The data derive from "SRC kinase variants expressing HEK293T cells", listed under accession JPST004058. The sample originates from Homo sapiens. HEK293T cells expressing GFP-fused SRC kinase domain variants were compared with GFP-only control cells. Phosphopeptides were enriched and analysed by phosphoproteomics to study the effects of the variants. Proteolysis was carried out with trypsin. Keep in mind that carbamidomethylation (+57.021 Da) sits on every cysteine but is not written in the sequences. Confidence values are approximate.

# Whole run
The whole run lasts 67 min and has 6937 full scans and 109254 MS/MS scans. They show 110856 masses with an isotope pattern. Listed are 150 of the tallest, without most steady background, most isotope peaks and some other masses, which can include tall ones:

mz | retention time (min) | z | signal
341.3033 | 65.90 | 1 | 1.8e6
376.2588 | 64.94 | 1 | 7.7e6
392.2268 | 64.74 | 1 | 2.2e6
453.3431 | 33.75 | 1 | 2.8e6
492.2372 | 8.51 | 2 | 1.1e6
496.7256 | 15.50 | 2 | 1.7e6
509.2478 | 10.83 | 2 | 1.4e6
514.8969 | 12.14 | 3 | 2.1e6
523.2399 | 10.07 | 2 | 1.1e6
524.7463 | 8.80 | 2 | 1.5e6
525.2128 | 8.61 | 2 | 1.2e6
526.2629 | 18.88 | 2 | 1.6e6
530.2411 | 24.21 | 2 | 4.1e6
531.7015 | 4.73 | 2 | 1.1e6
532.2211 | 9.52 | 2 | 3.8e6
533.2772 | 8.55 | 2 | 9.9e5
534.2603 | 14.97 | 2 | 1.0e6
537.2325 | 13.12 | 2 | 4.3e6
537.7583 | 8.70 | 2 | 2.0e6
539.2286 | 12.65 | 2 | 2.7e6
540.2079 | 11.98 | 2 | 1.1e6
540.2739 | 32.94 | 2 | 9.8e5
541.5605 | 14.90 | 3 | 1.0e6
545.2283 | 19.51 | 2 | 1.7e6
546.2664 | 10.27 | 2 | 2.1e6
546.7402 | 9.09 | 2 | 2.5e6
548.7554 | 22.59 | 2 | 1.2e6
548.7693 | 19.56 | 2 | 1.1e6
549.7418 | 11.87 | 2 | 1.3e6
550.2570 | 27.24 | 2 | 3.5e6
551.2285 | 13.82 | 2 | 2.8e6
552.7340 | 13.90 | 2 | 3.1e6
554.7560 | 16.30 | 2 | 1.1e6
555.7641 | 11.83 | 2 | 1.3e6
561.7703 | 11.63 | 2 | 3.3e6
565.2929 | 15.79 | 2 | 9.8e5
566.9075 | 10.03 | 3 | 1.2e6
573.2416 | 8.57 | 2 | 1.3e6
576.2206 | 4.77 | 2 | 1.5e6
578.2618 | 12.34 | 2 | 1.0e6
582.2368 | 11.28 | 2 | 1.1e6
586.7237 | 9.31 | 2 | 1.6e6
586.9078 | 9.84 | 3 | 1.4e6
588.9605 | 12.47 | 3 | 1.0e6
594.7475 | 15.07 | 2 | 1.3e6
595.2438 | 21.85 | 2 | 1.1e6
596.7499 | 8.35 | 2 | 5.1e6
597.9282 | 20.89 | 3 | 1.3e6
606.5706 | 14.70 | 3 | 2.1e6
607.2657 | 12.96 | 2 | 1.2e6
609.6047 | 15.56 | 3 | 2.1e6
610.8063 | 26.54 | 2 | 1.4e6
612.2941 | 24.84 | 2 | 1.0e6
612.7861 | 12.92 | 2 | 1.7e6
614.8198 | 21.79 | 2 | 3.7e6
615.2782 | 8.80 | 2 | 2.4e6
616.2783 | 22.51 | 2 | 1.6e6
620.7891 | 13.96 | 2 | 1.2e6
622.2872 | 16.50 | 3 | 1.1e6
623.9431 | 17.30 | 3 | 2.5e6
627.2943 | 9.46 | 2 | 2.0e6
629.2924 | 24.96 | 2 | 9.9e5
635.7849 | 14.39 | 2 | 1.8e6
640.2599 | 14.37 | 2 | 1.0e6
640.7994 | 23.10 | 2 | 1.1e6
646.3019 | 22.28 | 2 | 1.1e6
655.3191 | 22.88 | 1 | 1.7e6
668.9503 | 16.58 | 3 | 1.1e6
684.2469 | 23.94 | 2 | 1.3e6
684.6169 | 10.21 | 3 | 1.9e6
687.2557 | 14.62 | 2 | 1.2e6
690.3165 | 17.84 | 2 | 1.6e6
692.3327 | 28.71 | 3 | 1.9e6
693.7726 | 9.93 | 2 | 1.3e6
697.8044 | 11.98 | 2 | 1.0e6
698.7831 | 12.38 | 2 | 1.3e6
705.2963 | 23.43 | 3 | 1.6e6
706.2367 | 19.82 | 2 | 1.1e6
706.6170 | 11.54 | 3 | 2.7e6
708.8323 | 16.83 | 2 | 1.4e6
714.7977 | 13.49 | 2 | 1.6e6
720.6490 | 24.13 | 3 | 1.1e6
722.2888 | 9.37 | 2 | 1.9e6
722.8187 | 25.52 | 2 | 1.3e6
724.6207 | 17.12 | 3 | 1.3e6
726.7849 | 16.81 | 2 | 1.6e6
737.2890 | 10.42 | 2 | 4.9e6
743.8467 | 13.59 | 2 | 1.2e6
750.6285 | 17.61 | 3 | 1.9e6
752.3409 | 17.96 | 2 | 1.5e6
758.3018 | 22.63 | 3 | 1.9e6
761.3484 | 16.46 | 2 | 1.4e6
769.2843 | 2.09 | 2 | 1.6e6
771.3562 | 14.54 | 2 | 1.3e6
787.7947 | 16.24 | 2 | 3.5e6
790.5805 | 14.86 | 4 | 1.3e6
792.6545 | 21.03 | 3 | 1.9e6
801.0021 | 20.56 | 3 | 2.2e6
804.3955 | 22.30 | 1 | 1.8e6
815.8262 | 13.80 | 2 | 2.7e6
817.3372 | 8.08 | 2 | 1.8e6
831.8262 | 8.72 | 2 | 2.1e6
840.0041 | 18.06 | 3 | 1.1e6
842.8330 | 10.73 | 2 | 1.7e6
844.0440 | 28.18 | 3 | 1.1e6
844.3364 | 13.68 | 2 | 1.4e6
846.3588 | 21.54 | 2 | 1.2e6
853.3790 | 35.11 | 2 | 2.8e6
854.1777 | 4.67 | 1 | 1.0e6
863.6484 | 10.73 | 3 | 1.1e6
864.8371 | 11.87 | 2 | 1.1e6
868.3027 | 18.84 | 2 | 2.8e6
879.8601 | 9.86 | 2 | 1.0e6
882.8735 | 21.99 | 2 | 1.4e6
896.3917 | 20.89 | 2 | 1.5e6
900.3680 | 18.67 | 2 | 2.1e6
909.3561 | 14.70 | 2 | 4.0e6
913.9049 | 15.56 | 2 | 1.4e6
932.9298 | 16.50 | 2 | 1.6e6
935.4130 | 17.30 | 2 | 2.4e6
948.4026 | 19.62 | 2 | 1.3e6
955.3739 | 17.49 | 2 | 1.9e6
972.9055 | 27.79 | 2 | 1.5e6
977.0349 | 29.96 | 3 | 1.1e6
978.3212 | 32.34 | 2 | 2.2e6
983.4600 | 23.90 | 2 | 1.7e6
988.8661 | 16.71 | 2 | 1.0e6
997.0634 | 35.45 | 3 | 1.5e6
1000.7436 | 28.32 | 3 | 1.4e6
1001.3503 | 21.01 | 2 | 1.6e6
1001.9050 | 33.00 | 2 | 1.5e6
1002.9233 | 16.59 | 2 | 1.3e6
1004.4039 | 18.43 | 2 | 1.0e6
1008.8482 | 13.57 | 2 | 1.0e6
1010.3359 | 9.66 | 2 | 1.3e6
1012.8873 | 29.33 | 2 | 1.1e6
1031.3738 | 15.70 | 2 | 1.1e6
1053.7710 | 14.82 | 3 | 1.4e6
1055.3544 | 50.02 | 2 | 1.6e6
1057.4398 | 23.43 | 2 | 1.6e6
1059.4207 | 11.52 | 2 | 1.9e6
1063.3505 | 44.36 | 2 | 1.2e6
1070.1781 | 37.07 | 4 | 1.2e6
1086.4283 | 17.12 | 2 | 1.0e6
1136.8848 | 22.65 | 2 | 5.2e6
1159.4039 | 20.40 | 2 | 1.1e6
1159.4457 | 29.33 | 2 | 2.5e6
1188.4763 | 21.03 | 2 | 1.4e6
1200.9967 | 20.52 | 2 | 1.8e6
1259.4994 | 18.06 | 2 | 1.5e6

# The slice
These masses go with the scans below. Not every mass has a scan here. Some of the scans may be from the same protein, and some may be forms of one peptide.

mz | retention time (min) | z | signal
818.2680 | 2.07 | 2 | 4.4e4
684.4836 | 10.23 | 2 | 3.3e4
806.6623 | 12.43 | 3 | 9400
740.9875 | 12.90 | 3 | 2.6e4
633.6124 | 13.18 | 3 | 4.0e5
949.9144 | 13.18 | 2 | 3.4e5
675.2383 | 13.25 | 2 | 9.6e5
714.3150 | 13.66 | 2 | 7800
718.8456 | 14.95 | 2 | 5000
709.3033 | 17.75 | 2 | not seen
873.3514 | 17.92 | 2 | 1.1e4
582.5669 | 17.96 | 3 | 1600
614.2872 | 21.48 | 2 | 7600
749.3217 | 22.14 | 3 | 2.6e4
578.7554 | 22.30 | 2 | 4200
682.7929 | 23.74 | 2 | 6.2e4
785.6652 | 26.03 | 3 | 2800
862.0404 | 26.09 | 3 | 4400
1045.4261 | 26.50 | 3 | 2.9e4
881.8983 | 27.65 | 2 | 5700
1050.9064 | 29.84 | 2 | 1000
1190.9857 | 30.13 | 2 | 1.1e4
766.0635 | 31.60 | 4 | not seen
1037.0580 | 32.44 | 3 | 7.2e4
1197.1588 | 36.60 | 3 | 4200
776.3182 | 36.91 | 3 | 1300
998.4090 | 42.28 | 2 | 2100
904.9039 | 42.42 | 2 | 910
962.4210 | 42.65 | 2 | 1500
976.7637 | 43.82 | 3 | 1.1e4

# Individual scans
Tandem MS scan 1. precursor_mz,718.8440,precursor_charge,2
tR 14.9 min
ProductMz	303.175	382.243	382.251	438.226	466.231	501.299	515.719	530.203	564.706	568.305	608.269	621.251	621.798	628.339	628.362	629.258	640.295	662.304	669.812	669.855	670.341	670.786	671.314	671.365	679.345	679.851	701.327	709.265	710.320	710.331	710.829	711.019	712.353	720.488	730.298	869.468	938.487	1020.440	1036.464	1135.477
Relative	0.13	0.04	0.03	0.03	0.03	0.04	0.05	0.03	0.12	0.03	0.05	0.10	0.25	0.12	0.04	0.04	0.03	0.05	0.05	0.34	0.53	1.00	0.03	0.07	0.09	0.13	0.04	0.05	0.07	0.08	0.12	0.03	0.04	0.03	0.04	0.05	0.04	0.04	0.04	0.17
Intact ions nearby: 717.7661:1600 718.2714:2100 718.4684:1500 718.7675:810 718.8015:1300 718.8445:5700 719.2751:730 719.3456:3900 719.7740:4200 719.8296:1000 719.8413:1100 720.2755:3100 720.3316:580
Interpretation: NGTKS(+79.97)PEAATPVGK
Match confidence: about even
From: Protein TASOR 2 (TASOR2, Q5VWN6), if the peptide is right
Fragment assignments:
382.24,y4-H2O
501.30,y5
608.27,b12-H2O²⁺
669.86,precursor-H3PO4²⁺
710.33,precursor-NH3²⁺
710.83,precursor-NH3²⁺ isotope
869.47,y9
938.49,y10-H3PO4
1036.46,y10

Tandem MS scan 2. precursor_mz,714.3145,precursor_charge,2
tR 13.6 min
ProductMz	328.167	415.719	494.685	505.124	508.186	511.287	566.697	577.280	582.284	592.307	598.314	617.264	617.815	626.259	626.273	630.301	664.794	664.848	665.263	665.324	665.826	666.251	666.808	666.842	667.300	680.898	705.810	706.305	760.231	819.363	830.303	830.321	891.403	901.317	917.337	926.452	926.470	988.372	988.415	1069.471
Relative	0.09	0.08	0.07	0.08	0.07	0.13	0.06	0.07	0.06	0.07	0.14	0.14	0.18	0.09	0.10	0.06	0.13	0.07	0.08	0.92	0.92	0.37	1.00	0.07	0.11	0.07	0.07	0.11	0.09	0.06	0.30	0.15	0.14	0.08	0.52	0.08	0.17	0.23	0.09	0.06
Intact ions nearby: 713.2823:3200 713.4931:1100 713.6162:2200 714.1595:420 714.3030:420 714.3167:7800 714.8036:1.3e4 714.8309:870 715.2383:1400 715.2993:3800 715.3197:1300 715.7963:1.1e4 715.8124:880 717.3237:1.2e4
Interpretation: PAASIASGGSNSS(+79.97)NK
Match confidence: less likely
Not ruled out: PAASIASGGSNS(+79.97)SNK (less likely); PAASIASGGS(+79.97)NSSNK (less likely)
Same sequence; the site is what is uncertain.
From: SWI/SNF-related matrix-associated actin-dependent regulator of chromatin subfamily A member 5 (SMARCA5, O60264), if the peptide is right
Fragment assignments (top candidate):
494.69,y10²⁺
511.29,b6
598.31,b7
665.32,precursor-H3PO4²⁺
665.83,precursor-H3PO4²⁺ isotope
819.36,y9-H3PO4
830.30,y8
917.34,y9
988.37,y10

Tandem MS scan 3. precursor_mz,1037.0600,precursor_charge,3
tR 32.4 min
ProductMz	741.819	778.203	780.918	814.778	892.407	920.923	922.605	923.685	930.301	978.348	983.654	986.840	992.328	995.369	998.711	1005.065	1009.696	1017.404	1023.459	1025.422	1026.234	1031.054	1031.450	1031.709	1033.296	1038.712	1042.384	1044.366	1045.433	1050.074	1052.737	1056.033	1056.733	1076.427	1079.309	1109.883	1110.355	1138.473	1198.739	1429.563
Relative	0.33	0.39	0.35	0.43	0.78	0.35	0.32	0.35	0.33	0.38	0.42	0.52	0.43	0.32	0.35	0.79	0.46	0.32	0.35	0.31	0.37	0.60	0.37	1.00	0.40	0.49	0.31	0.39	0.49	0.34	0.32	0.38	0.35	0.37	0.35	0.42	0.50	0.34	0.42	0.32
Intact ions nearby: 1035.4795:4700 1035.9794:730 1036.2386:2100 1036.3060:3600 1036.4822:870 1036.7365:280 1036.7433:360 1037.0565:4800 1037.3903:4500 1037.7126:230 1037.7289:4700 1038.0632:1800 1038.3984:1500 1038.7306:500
Interpretation: DHNS(+79.97)EDEDEDKYADDIDMPGQNFDSK
Match confidence: about even
From: Pre-mRNA-splicing factor SLU7 (SLU7, O95391), if the peptide is right
Fragment assignments:
778.20,b6
814.78,b13²⁺
892.41,y8
998.71,y25³⁺
1023.46,y9
1031.05,precursor-H2O³⁺
1138.47,y10

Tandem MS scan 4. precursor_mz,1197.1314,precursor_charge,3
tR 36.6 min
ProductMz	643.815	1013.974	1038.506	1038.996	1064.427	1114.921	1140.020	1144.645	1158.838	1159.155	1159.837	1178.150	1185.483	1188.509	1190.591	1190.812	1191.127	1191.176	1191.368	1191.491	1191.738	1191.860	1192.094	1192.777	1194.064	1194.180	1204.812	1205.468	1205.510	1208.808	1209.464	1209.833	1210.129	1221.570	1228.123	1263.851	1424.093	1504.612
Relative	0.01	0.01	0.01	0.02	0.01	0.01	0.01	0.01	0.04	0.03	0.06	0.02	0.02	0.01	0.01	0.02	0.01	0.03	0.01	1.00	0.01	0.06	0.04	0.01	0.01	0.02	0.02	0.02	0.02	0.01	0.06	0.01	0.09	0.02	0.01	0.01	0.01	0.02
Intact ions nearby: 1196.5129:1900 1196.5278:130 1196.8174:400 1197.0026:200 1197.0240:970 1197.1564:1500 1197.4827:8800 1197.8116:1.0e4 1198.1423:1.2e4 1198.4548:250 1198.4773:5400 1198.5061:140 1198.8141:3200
Interpretation: none found

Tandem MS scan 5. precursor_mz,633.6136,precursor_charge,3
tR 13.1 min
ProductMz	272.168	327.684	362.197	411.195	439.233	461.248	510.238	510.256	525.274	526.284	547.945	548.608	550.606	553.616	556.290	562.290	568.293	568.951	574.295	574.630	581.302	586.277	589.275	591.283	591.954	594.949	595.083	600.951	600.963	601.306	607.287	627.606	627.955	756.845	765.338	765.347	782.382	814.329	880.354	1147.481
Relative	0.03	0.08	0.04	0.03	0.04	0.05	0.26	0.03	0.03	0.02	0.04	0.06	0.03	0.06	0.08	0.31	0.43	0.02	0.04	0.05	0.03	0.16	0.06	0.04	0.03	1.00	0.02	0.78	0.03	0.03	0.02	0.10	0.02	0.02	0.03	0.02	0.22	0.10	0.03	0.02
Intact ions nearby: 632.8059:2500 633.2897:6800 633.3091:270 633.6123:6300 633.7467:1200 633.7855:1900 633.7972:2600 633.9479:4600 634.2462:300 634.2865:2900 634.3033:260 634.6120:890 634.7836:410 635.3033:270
Interpretation: RPAEATSS(+79.97)PTS(+79.97)PERPR
Match confidence: more likely than not
Not ruled out: RPAEAT(+79.97)SSPTS(+79.97)PERPR (less likely)
Same sequence; the site is what is uncertain.
From: Multiple myeloma tumor-associated protein 2 (MMTAG2, Q9BU76)
Fragment assignments (top candidate):
272.17,y2
327.68,y5²⁺
362.20,y6-H3PO4²⁺
461.25,y8-H3PO4²⁺
510.24,y8²⁺
525.27,b5
600.95,precursor-H3PO4³⁺
627.61,precursor-H2O³⁺
765.34,b14-H3PO4²⁺
782.38,b8-H3PO4
814.33,b14²⁺
880.35,b8
1147.48,b11-H3PO4

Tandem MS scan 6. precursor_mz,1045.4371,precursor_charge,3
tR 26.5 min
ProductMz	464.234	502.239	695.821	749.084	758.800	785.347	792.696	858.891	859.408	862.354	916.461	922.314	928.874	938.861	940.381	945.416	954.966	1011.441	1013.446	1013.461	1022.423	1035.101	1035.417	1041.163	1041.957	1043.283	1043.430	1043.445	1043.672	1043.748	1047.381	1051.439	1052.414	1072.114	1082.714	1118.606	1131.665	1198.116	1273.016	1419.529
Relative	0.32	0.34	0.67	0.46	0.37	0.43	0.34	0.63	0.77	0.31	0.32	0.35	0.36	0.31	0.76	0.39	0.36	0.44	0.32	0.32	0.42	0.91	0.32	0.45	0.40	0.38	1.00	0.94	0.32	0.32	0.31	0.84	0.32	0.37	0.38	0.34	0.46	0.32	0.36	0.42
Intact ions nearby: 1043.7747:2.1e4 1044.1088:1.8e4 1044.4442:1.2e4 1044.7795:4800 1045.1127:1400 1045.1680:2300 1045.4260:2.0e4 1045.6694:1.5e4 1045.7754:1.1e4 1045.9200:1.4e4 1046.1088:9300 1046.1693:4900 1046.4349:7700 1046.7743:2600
Interpretation: LQGEHS(+79.97)QNGEEEPETEPVGEESISDAEK
Match confidence: about even
Not ruled out: LQGEHSQNGEEEPETEPVGEES(+79.97)ISDAEK (less likely); GRSGSGNFGGGSYNDFGNYNNQSSNFGPM(+15.99)K selected as M+1 (less likely)
From: RILP-like protein 1 (RILPL1, Q5EBL4), if the peptide is right
Fragment assignments (top candidate):
858.89,y16²⁺
1043.45,y19-H2O²⁺

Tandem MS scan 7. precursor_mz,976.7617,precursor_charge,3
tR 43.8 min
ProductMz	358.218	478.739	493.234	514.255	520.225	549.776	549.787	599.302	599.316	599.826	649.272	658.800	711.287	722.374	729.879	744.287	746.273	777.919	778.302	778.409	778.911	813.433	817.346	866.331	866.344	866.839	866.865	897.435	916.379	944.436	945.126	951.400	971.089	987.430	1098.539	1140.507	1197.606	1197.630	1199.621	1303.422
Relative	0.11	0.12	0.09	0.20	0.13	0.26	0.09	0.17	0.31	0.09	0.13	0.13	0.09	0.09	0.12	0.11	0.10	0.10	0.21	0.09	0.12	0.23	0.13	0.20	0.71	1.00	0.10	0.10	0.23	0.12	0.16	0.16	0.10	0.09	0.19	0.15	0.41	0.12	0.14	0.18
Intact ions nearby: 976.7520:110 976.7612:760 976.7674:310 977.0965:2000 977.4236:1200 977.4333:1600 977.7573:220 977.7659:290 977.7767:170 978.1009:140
Interpretation: IRAEEEDLAAVPFLAS(+79.97)DNEEEEDEK
Match confidence: highly likely
From: E3 ubiquitin-protein ligase HERC2 (HERC2, O95714)
Fragment assignments:
478.74,b8²⁺
514.26,b9²⁺
520.23,y4
549.78,b10²⁺
599.32,b5
649.27,y5
744.29,y12²⁺
777.92,b14²⁺
778.30,y6
813.43,b15²⁺
817.35,y14-H3PO4²⁺
866.33,y14²⁺
866.87,y15-H3PO4²⁺
951.40,y16²⁺
971.09,precursor-NH3³⁺
1098.54,b10
1140.51,b20²⁺
1197.61,b11
1303.42,y10

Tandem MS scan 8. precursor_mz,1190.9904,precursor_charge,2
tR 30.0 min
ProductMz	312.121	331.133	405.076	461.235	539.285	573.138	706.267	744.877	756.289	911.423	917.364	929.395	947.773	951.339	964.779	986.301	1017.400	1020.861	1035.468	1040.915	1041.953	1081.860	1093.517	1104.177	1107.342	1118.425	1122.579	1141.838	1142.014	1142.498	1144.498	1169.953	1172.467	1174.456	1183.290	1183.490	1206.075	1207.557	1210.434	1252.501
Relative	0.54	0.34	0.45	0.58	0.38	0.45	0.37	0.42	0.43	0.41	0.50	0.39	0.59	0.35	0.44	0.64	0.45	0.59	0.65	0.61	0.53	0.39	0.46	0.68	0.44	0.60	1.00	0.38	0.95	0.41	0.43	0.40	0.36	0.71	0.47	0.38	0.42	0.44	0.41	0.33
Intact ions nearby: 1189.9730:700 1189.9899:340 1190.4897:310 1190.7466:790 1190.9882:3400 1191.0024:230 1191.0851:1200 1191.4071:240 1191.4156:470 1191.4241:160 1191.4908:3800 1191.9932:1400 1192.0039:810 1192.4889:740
Interpretation: unassigned

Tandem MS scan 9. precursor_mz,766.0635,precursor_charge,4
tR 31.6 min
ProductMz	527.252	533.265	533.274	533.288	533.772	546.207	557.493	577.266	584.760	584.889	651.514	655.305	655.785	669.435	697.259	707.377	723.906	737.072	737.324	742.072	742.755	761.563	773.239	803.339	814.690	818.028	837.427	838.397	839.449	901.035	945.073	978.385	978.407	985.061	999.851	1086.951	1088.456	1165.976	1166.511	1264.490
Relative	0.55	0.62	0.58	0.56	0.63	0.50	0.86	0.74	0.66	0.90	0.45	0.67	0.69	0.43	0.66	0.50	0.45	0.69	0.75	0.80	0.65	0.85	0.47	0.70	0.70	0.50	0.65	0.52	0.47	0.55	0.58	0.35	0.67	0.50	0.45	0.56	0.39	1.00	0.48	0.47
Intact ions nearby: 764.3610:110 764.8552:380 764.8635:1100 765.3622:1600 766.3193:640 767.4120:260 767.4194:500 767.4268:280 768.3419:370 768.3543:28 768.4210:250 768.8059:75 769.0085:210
Interpretation: IPNHVFEIDEDCEKDEDSSSLCS(+79.97)QK
Match confidence: less likely
Not ruled out: IPNHVFEIDEDCEKDEDSSS(+79.97)LCSQK (less likely); IPNHVFEIDEDCEKDEDSS(+79.97)SLCSQK (less likely); IPNHVFEIDEDCEKDEDS(+79.97)SSLCSQK (less likely)
Same sequence; the site is what is uncertain.
From: Dedicator of cytokinesis protein 11 (DOCK11, Q5JSL3), if the peptide is right
Fragment assignments (top candidate):
533.27,b9²⁺
533.77,b9²⁺ isotope
546.21,y9²⁺
584.89,y14³⁺
655.31,b11²⁺
761.56,precursor-H2O⁴⁺
837.43,b7
1086.95,b18²⁺

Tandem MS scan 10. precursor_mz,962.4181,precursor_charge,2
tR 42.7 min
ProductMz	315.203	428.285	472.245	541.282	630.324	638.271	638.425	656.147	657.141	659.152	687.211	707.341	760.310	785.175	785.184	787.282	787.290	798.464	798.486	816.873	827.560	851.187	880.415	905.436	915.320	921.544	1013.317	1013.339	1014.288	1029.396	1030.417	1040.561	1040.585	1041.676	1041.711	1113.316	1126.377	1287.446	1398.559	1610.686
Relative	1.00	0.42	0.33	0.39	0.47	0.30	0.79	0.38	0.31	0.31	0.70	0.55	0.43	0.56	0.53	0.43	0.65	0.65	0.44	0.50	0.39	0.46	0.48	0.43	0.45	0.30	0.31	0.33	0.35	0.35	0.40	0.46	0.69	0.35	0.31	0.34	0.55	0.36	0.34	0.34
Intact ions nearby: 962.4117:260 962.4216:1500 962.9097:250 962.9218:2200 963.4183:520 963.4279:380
Interpretation: DS(+79.97)DEEEVELCPILPAK
Match confidence: almost certain
From: Nucleoplasmin-3 (NPM3, O75607)
Fragment assignments:
315.20,y3
428.29,y4
638.43,y6
656.15,b5
687.21,b6-H3PO4
785.18,b6
798.46,y7
915.32,b8-H3PO4
1013.32,b8
1040.59,y9
1126.38,b9
1398.56,b12-H3PO4

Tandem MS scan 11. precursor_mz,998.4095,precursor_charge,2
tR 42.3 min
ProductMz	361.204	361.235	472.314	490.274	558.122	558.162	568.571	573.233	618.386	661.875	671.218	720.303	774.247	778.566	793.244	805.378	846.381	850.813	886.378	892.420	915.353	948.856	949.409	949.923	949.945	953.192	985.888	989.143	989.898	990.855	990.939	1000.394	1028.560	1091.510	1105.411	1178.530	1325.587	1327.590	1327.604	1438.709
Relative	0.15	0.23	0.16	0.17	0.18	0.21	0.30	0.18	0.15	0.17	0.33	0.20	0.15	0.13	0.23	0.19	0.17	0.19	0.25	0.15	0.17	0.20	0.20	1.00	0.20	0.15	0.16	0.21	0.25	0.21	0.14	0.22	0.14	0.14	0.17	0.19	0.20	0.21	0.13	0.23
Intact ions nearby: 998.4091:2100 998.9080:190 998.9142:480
Interpretation: CS(+79.97)TEIFSEASWEQVDK
Match confidence: more likely than not
Not ruled out: CST(+79.97)EIFSEASWEQVDK (less likely)
Same sequence; the site is what is uncertain.
From: Phosphatidylinositol-3,5-bisphosphate 3-phosphatase MTMR3 (MTMR3, Q13615)
Fragment assignments (top candidate):
361.20,y3
558.12,b4
573.23,b5-H3PO4
671.22,b5
720.30,b6-H3PO4
949.41,precursor-H3PO4²⁺
989.90,precursor-NH3²⁺
1091.51,y9
1105.41,b9
1178.53,y10
1325.59,y11
1438.71,y12

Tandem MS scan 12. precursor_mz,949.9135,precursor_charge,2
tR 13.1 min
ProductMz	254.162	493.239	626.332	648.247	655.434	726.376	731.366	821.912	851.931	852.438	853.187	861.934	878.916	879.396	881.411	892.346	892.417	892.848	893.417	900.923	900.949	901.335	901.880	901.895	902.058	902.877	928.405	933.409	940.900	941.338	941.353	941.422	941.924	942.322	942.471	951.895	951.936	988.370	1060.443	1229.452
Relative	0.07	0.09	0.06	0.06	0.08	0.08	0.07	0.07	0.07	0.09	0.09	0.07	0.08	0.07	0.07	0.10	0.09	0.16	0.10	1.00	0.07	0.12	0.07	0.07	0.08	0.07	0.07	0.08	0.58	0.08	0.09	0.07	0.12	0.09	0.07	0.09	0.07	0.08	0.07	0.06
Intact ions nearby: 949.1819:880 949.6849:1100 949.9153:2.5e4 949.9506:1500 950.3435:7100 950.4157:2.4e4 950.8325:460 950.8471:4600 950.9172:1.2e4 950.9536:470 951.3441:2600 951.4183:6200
Interpretation: RPAEATSS(+79.97)PTS(+79.97)PERPR
Match confidence: less likely
Not ruled out: RPAEATS(+79.97)S(+79.97)PTSPERPR (less likely); RPAEATS(+79.97)SPTS(+79.97)PERPR (less likely); RPAEATSS(+79.97)PT(+79.97)SPERPR (less likely)
Same sequence; the site is what is uncertain.
From: Multiple myeloma tumor-associated protein 2 (MMTAG2, Q9BU76), if the peptide is right
Fragment assignments (top candidate):
254.16,b2
626.33,b6
900.92,precursor-H3PO4²⁺
940.90,precursor-H2O²⁺
1060.44,b10-H2O

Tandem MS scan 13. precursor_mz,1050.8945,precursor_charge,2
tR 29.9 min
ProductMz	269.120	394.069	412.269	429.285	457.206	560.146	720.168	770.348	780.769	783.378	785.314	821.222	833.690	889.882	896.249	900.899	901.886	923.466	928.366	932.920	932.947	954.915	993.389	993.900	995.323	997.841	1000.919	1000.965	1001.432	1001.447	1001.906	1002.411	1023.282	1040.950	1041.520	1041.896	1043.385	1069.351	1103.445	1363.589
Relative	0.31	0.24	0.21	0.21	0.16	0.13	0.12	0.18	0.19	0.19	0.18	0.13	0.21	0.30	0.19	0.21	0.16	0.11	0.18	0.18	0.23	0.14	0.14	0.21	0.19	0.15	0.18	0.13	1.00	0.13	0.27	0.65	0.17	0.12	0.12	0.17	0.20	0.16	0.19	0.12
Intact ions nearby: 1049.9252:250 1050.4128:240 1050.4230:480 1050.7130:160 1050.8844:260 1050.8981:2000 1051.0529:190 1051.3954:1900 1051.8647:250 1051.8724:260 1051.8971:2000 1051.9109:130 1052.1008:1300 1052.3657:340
Interpretation: NYSHHNGLDELTCCVS(+79.97)D
Match confidence: about even
From: Metastasis-associated protein MTA3 (MTA3, Q9BTC8), if the peptide is right
Fragment assignments:
560.15,y4
720.17,y5
821.22,y6
1001.91,precursor-H3PO4²⁺
1041.90,precursor-H2O²⁺
1363.59,b12-H2O

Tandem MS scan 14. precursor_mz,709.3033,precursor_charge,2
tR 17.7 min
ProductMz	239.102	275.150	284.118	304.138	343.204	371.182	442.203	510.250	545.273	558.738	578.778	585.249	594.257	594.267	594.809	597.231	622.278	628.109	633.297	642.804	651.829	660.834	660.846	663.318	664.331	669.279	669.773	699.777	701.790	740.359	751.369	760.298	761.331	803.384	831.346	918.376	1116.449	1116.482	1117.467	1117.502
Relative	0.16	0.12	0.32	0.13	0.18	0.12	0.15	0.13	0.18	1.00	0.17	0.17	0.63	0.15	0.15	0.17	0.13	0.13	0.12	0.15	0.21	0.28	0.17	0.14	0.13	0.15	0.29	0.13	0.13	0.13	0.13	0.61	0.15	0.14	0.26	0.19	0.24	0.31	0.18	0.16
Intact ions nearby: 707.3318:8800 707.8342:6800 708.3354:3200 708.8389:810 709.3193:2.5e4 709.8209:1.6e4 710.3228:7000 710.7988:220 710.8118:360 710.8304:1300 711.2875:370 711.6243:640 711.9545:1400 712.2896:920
Interpretation: ETAPTSAYSS(+79.97)PAR
Match confidence: more likely than not
Not ruled out: ETAPTSAY(+79.97)SSPAR (less likely); ETAPTSAYS(+79.97)SPAR (less likely)
Same sequence; the site is what is uncertain.
From: Heat shock 70 kDa protein 12A (HSPA12A, O43301)
Fragment assignments (top candidate):
343.20,y3
545.27,y11-H3PO4²⁺
558.74,y10²⁺
585.25,y11-H2O²⁺
594.26,y11²⁺
597.23,y5
760.30,y6
831.35,y7
918.38,y8
1116.48,y10

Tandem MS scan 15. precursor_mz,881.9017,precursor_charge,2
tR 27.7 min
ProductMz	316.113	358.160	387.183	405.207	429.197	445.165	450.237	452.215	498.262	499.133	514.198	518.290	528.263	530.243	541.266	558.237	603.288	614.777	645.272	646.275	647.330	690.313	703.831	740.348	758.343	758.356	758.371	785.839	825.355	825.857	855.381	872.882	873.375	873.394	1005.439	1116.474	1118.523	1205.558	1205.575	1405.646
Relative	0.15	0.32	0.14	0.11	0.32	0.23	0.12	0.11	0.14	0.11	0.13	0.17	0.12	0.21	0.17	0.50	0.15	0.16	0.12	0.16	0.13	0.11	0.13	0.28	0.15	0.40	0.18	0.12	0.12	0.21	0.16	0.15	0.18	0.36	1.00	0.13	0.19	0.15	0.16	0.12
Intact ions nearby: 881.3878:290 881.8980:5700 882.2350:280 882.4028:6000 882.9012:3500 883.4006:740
Interpretation: IDEAESLNDEELEEK
Match confidence: almost certain
From: SWI/SNF-related matrix-associated actin-dependent regulator of chromatin subfamily A member 5 (SMARCA5, O60264)
Fragment assignments:
316.11,internal DEA
358.16,b3
387.18,y3-H2O
429.20,b4
518.29,y4
530.24,a5
558.24,b5
603.29,y10²⁺
645.27,b6
647.33,y5
740.35,b7-H2O
758.36,b7
825.36,y14²⁺
825.86,y14²⁺ isotope
855.38,b8-NH3
872.88,precursor-H2O²⁺
873.38,precursor-NH3²⁺
1005.44,y8
1116.47,b10
1118.52,y9
1205.56,y10
1405.65,y12

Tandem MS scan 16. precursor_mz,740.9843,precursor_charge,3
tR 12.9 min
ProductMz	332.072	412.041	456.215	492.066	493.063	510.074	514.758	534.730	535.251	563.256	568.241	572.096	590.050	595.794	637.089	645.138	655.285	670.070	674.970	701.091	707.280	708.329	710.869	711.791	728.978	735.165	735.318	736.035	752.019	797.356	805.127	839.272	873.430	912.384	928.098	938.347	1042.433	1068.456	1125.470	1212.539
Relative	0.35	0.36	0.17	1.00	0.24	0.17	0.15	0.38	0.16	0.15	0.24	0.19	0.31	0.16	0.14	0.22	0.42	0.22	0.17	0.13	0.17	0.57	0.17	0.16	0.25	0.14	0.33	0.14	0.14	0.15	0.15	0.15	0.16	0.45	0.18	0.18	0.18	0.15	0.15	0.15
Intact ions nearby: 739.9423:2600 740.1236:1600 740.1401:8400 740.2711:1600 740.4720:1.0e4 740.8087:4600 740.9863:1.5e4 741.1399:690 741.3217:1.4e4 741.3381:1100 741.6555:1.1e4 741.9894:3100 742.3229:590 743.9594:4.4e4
Interpretation: HSTPSNSSNPSGPPSPNS(+79.97)PHR
Match confidence: more likely than not
Not ruled out: HSTPSNSSNPSGPPS(+79.97)PNSPHR (less likely)
Same sequence; the site is what is uncertain.
From: Serine/threonine-protein kinase MRCK beta (CDC42BPB, Q9Y5S2)
Fragment assignments (top candidate):
534.73,y9²⁺
563.26,y10²⁺
568.24,b12-H2O²⁺
655.29,y12²⁺
708.33,precursor-H3PO4³⁺
735.32,precursor-NH3³⁺
873.43,y8-H3PO4
912.38,b9
1042.43,y20²⁺
1068.46,y9
1125.47,y10
1212.54,y11

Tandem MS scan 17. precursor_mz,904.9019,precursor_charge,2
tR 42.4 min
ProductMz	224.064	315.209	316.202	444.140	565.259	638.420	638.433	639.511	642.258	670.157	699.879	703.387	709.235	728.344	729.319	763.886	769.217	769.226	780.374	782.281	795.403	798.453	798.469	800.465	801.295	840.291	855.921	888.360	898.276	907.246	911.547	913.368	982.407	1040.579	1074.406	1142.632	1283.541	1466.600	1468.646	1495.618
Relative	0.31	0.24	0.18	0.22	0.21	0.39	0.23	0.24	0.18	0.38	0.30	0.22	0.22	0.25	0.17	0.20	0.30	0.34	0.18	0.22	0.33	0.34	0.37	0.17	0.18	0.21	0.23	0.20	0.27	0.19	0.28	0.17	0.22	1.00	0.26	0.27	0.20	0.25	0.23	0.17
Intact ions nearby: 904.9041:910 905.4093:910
Against scan 10, this peptide measures about 115.03 Da lighter. Shared peaks include that scan's y6, y7 and y9. Shifted by that mass: scan 10's b6 to 670.16 (b5 here), b8 to 898.28 (b7 here).
Interpretation: S(+79.97)DEEEVELCPILPAK
Match confidence: almost certain
From: Nucleoplasmin-3 (NPM3, O75607)
Fragment assignments:
638.42,y6
670.16,b5
763.89,y13²⁺
769.23,b6
798.45,y7
855.92,precursor-H3PO4²⁺
898.28,b7
911.55,y8
913.37,b8-H3PO4
1040.58,y9
1283.54,b11-H3PO4

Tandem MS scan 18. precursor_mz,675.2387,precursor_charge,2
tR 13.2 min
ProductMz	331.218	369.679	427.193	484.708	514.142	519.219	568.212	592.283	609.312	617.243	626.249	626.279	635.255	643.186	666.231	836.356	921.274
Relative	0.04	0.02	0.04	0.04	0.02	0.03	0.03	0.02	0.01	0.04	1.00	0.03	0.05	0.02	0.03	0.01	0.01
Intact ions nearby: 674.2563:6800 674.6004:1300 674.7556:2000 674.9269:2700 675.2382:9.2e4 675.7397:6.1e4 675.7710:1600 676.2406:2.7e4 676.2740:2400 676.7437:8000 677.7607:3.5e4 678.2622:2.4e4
Interpretation: (+42.01)-GDS(+79.97)DDEYDRR
Match confidence: almost certain
From: Serrate RNA effector molecule homolog (SRRT, Q9BXP5)
Fragment assignments:
331.22,y2
369.68,y5²⁺
427.19,y6²⁺
484.71,y7²⁺
514.14,b5-H3PO4
519.22,y8-H3PO4²⁺
568.21,y8²⁺
592.28,y4-NH3
609.31,y4
626.25,precursor-H3PO4²⁺
643.19,b6-H3PO4
666.23,precursor-H2O²⁺
836.36,y6-NH3
921.27,b8-H3PO4

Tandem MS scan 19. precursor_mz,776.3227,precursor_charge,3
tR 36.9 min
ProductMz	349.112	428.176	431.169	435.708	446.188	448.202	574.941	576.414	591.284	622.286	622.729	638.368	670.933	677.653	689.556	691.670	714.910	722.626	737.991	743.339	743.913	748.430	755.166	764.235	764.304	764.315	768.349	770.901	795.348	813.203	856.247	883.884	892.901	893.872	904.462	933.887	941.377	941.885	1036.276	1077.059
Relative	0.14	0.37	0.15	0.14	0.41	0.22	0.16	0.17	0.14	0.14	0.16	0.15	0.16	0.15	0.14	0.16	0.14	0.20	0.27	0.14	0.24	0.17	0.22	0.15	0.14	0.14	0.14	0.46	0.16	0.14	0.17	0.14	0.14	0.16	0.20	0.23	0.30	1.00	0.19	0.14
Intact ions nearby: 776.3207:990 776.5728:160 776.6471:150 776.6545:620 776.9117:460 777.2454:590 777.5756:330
Interpretation: GTEASPPQNNSGSS(+79.97)S(+79.97)PVFTFR
Match confidence: less likely
Not ruled out: GTEASPPQNNSGSSS(+79.97)PVFT(+79.97)FR (less likely); GTEASPPQNNSGS(+79.97)SS(+79.97)PVFTFR (less likely); GTEASPPQNNS(+79.97)GSSS(+79.97)PVFTFR (less likely)
Same sequence; the site is what is uncertain.
From: Calmodulin-regulated spectrin-associated protein 3 (CAMSAP3, Q9P1Y5), if the peptide is right
Fragment assignments (top candidate):
428.18,b5-H2O
446.19,b5
622.29,b7-H2O
622.73,y10²⁺
768.35,b8
795.35,y14-H3PO4²⁺
941.38,y16²⁺

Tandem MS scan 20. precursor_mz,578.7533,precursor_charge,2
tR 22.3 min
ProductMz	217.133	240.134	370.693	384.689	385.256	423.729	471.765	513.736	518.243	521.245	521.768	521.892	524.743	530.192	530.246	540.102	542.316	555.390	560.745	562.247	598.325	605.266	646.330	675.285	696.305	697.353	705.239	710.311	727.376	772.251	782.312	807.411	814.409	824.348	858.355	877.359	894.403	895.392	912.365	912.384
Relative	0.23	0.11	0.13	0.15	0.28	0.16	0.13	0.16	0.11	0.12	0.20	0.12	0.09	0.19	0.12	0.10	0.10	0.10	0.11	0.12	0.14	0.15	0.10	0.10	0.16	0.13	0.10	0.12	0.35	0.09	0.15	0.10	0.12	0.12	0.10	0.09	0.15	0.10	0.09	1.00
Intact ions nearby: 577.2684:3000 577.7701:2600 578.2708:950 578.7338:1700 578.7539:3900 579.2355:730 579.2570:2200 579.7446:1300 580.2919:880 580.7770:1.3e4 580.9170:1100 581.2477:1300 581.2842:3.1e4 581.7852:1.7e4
Interpretation: MISEGSS(+79.97)PIR
Match confidence: more likely than not
Not ruled out: MISEGS(+79.97)SPIR (less likely)
Same sequence; the site is what is uncertain.
From: C-Jun-amino-terminal kinase-interacting protein 2 (MAPK8IP2, Q13387)
Fragment assignments (top candidate):
217.13,a2
385.26,y3
598.33,y6-H3PO4
605.27,b6
696.31,y6
727.38,y7-H3PO4
772.25,b7
814.41,y8-H3PO4
912.38,y8

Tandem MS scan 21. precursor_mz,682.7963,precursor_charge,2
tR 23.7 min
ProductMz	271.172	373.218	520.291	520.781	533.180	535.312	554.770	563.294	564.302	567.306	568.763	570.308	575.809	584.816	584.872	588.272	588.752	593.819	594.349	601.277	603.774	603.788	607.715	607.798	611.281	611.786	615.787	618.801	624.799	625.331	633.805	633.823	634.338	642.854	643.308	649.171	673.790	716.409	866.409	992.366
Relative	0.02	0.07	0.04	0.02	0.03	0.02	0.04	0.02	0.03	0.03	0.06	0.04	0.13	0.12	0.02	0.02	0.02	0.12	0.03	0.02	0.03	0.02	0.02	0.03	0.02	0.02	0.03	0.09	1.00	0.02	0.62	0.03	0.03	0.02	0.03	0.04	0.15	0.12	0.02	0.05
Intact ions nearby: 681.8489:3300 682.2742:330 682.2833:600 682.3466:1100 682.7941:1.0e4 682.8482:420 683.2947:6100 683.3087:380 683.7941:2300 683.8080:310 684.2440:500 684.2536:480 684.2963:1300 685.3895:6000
Interpretation: ASS(+79.97)RS(+79.97)PVFTPR
Match confidence: more likely than not
Not ruled out: AS(+79.97)SRS(+79.97)PVFTPR (less likely)
Same sequence; the site is what is uncertain.
From: Isoform 3 of Guanine nucleotide exchange factor VAV2 (VAV2, P52735-3)
Fragment assignments (top candidate):
373.22,y3
520.29,y4
554.77,y9-H3PO4²⁺
633.81,precursor-H3PO4²⁺
649.17,b5
673.79,precursor-H2O²⁺
716.41,y6
992.37,b8

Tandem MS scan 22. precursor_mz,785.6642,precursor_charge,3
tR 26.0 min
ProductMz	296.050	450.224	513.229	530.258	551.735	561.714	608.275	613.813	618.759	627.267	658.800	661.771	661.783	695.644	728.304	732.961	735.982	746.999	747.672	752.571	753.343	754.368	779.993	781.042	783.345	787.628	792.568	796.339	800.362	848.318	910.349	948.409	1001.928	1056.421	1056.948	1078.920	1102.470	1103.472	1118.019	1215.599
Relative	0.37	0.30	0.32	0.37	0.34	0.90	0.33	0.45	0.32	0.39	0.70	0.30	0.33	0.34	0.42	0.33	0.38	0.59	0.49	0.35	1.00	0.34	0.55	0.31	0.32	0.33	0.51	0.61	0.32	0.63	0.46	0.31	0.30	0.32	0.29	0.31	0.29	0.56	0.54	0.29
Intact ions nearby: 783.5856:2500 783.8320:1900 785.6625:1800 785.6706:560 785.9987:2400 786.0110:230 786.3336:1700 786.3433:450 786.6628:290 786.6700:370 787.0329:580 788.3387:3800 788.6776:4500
Interpretation: TAANKS(+79.97)PCETIS(+79.97)SPSSTLESK
Match confidence: less likely
Not ruled out: TAANKS(+79.97)PCETISS(+79.97)PSSTLESK (less likely); TAANKS(+79.97)PCETISSPS(+79.97)STLESK (less likely); TAANKS(+79.97)PCETISSPSS(+79.97)TLESK (less likely)
Same sequence; the site is what is uncertain.
From: Protein TANC1 (TANC1, Q9C0D5), if the peptide is right
Fragment assignments (top candidate):
551.74,y10²⁺
561.71,b10-H2O²⁺
608.28,y11²⁺
618.76,b11-NH3²⁺
627.27,b11²⁺
658.80,y12²⁺
661.77,b12-H3PO4²⁺
728.30,y19³⁺
779.99,precursor-NH3³⁺
910.35,b8
1056.42,y18²⁺
1102.47,y10

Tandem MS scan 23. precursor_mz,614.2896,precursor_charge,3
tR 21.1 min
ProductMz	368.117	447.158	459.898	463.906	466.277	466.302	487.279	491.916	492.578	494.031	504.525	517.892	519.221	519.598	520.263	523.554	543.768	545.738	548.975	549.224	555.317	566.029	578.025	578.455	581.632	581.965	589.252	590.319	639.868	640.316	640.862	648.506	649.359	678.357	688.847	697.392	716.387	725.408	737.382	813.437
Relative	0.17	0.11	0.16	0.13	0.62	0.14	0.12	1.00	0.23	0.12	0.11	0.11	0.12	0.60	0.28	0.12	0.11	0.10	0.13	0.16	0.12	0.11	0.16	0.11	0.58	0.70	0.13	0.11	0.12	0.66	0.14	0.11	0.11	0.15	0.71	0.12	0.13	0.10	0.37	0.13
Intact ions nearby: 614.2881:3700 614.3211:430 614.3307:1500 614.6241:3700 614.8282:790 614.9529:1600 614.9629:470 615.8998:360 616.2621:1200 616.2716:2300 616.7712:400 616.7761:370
Interpretation: S(+79.97)VTPPPPPRGQT(+79.97)PPPR
Match confidence: more likely than not
Not ruled out: SVT(+79.97)PPPPPRGQT(+79.97)PPPR (less likely)
Same sequence; the site is what is uncertain.
From: Serine/threonine-protein kinase LATS1 (LATS1, O95835)
Fragment assignments (top candidate):
368.12,b3
447.16,b4-H2O
466.28,y4
491.92,y13³⁺
581.63,precursor-H3PO4³⁺
581.97,precursor-H3PO4³⁺ isotope
639.87,y12-H3PO4²⁺
640.32,y11²⁺
688.85,y12²⁺
737.38,y13²⁺

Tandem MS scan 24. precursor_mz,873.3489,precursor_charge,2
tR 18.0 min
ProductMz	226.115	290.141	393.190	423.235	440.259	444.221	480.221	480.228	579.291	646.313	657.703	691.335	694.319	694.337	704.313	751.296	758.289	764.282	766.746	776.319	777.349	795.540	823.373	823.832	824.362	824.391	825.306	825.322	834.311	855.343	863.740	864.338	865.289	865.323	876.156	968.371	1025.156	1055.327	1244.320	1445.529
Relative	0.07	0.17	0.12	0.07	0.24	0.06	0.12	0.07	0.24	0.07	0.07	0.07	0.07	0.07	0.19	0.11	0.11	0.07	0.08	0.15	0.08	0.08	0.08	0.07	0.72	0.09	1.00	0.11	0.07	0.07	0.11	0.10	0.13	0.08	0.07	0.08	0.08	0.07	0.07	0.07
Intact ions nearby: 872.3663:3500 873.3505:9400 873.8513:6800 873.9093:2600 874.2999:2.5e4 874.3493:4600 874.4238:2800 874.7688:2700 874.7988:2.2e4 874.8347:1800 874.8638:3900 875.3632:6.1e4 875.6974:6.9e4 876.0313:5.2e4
Interpretation: HSPAPQCPS(+79.97)PS(+79.97)PPAR
Match confidence: highly likely
From: TANK-binding kinase 1-binding protein 1 (TBKBP1, A7MCY6)
Fragment assignments:
393.19,b4
423.24,y4-NH3
440.26,y4
704.31,y6
824.36,precursor-H3PO4²⁺
864.34,precursor-H2O²⁺
968.37,y8

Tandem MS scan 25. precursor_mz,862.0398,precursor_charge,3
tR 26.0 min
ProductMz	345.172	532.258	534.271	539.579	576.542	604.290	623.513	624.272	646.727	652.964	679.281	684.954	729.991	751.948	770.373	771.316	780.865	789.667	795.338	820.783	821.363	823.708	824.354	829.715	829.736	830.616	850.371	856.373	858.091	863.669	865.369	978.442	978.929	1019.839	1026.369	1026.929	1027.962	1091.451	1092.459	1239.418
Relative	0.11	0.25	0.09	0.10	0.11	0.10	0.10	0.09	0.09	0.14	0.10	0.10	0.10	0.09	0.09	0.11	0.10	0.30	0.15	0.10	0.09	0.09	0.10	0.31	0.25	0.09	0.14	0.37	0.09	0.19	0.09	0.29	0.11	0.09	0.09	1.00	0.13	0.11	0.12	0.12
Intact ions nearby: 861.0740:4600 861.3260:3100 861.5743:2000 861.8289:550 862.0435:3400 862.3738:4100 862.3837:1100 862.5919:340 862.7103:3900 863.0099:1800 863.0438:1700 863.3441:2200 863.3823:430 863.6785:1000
Interpretation: LSTTEPSDDDTVSLHSQVS(+79.97)ESNR
Match confidence: less likely
Not ruled out: LSTTEPSDDDTVSLHSQVSES(+79.97)NR (less likely); LSTTEPSDDDTVSLHS(+79.97)QVSESNR (less likely)
Same sequence; the site is what is uncertain.
From: Leucine-rich repeat and calponin homology domain-containing protein 2 (LRCH2, Q5VUJ6), if the peptide is right
Fragment assignments (top candidate):
532.26,b5
771.32,y6
795.34,y21³⁺
856.37,precursor-NH3³⁺
1026.93,y18²⁺
1091.45,y19²⁺

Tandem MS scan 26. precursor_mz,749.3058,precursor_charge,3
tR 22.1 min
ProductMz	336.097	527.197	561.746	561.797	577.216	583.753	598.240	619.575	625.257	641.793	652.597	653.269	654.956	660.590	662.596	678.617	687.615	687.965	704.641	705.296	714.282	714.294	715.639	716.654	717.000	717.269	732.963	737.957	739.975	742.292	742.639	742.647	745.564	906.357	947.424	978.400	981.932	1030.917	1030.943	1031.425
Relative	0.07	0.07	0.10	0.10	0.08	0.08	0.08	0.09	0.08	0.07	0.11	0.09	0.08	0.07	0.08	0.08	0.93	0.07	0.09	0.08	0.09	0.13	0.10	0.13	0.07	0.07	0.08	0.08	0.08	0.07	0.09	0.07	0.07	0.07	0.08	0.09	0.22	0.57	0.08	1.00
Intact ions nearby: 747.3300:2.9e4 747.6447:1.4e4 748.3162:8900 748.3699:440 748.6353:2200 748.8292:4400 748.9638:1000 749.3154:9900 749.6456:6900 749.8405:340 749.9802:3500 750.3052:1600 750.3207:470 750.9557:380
Interpretation: none found

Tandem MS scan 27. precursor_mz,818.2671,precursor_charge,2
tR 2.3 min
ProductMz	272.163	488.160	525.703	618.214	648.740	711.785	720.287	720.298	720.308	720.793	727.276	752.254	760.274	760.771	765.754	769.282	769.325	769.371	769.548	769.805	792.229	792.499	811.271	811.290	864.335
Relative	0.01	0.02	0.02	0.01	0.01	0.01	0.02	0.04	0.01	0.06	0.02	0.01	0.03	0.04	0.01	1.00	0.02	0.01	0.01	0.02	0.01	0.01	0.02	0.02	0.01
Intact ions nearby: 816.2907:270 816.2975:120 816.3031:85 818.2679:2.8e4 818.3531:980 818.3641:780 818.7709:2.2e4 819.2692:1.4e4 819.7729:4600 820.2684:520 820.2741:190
Interpretation: no confident match

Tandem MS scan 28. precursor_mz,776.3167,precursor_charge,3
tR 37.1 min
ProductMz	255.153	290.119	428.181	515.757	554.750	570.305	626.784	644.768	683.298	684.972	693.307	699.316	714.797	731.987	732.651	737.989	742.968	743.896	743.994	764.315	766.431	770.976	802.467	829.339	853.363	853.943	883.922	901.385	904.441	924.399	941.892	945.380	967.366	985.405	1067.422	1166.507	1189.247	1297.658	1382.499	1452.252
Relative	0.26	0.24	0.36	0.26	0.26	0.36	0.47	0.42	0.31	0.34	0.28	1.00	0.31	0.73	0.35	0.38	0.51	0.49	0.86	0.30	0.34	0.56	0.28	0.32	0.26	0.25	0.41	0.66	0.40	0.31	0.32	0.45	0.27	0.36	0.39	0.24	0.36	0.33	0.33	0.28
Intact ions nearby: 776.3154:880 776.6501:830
Interpretation: GTEAS(+79.97)PPQNNSGSSS(+79.97)PVFTFR
Match confidence: less likely
Not ruled out: GTEAS(+79.97)PPQNNSGSS(+79.97)SPVFTFR (less likely)
Same sequence; the site is what is uncertain.
From: Calmodulin-regulated spectrin-associated protein 3 (CAMSAP3, Q9P1Y5), if the peptide is right
Fragment assignments (top candidate):
428.18,b5-H3PO4
570.31,y4
683.30,y12²⁺
766.43,y6
901.39,y16²⁺

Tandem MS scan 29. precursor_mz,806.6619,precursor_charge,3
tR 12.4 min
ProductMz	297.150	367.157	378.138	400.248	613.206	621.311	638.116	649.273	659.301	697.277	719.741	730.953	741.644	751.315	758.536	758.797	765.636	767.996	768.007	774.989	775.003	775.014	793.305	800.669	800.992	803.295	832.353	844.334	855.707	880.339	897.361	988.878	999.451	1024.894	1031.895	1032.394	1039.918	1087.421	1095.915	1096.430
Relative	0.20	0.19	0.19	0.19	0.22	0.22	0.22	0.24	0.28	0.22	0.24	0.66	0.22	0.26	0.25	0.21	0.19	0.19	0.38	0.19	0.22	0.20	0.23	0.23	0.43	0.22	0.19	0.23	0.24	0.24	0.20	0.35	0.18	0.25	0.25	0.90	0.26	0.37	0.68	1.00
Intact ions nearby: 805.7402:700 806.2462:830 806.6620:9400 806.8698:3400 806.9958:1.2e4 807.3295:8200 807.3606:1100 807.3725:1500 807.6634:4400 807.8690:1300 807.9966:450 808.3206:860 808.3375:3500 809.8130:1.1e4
Interpretation: VQQSSESSTSS(+79.97)PSQHEAT(+79.97)PGAR
Match confidence: less likely
Not ruled out: VQQSSESSTSSPS(+79.97)QHEAT(+79.97)PGAR (less likely); VQQSSESSTS(+79.97)SPSQHEAT(+79.97)PGAR (less likely)
Same sequence; the site is what is uncertain.
From: Zinc finger CCCH domain-containing protein 11A (ZC3H11A, O75152) (or a close relative), if the peptide is right
Fragment assignments (top candidate):
659.30,b6
730.95,y20³⁺
793.31,y14²⁺
800.99,precursor-NH3³⁺
880.34,y16²⁺
1031.90,y19²⁺
1087.42,y20-NH3²⁺
1095.92,y20²⁺

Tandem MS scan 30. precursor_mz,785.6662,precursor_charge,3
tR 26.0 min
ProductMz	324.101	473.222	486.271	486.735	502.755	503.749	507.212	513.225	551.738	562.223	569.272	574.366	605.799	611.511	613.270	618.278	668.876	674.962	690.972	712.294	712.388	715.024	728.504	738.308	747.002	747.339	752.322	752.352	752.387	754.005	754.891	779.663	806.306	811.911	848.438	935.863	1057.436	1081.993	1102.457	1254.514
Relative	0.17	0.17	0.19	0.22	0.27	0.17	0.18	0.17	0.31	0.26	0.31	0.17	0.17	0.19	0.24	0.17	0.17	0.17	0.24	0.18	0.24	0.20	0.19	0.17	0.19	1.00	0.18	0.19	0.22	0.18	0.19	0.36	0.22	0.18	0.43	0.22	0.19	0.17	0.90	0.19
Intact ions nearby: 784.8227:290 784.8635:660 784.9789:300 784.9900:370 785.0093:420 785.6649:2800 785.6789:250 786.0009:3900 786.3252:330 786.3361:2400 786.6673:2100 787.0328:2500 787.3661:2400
Interpretation: TAANKS(+79.97)PCETISS(+79.97)PSSTLESK
Match confidence: about even
From: Protein TANC1 (TANC1, Q9C0D5), if the peptide is right
Fragment assignments:
486.27,b5
502.76,y10-H3PO4²⁺
551.74,y10²⁺
779.66,precursor-H2O³⁺
848.44,y8
1102.46,y10

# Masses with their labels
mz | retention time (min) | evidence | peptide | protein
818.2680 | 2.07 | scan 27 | unassigned | -
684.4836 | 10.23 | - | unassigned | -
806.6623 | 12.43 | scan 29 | VQQSSESSTSS(+79.97)PSQHEAT(+79.97)PGAR (only a guess) | ZC3H11A (or a close relative), if the peptide is right
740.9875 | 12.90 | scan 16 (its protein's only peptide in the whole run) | HSTPSNSSNPSGPPSPNS(+79.97)PHR (site uncertain) | CDC42BPB (rests on one peptide)
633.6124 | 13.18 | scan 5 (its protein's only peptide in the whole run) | RPAEATSS(+79.97)PTS(+79.97)PERPR (site uncertain) | MMTAG2 (rests on one peptide)
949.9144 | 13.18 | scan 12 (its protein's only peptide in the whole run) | RPAEATSS(+79.97)PTS(+79.97)PERPR (only a guess) | MMTAG2, if the peptide is right (rests on one peptide)
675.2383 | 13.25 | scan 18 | (+42.01)-GDS(+79.97)DDEYDRR | SRRT
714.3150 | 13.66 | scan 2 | PAASIASGGSNSS(+79.97)NK (only a guess) | SMARCA5, if the peptide is right
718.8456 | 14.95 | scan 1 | NGTKS(+79.97)PEAATPVGK (uncertain) | TASOR2, if the peptide is right
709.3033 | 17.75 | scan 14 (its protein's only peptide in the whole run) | ETAPTSAYSS(+79.97)PAR (site uncertain) | HSPA12A (rests on one peptide)
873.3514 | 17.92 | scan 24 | HSPAPQCPS(+79.97)PS(+79.97)PPAR | TBKBP1
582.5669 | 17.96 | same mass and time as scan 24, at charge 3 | HSPAPQCPS(+79.97)PS(+79.97)PPAR | TBKBP1
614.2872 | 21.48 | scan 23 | S(+79.97)VTPPPPPRGQT(+79.97)PPPR (site uncertain) | LATS1
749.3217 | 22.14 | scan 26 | unassigned | -
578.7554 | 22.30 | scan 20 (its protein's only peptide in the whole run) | MISEGSS(+79.97)PIR (site uncertain) | MAPK8IP2 (rests on one peptide)
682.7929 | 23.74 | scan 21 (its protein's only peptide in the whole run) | ASS(+79.97)RS(+79.97)PVFTPR (site uncertain) | VAV2 (rests on one peptide)
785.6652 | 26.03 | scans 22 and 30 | TAANKS(+79.97)PCETISS(+79.97)PSSTLESK (uncertain) | TANC1, if the peptide is right
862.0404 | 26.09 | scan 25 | LSTTEPSDDDTVSLHSQVS(+79.97)ESNR (only a guess) | LRCH2, if the peptide is right
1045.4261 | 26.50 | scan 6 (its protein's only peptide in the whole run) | LQGEHS(+79.97)QNGEEEPETEPVGEESISDAEK (only a guess) | RILPL1, if the peptide is right (rests on one peptide)
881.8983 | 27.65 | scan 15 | IDEAESLNDEELEEK | SMARCA5
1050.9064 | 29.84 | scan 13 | NYSHHNGLDELTCCVS(+79.97)D (uncertain) | MTA3, if the peptide is right
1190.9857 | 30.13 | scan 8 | unassigned | -
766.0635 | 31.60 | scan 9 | IPNHVFEIDEDCEKDEDSSSLCS(+79.97)QK (only a guess) | DOCK11, if the peptide is right
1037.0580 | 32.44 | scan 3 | DHNS(+79.97)EDEDEDKYADDIDMPGQNFDSK (uncertain) | SLU7, if the peptide is right
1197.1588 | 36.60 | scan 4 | unassigned | -
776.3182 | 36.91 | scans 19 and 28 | GTEAS(+79.97)PPQNNSGSSS(+79.97)PVFTFR (only a guess) | CAMSAP3, if the peptide is right
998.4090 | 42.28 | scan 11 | CS(+79.97)TEIFSEASWEQVDK (site uncertain) | MTMR3
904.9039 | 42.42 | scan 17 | S(+79.97)DEEEVELCPILPAK | NPM3
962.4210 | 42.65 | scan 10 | DS(+79.97)DEEEVELCPILPAK | NPM3
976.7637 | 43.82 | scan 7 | IRAEEEDLAAVPFLAS(+79.97)DNEEEEDEK | HERC2

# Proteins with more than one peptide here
- Scans 10 and 17: 2 peptides of Nucleoplasmin-3 (NPM3, O75607). These scans cover residues 157-172 of its 178 residues.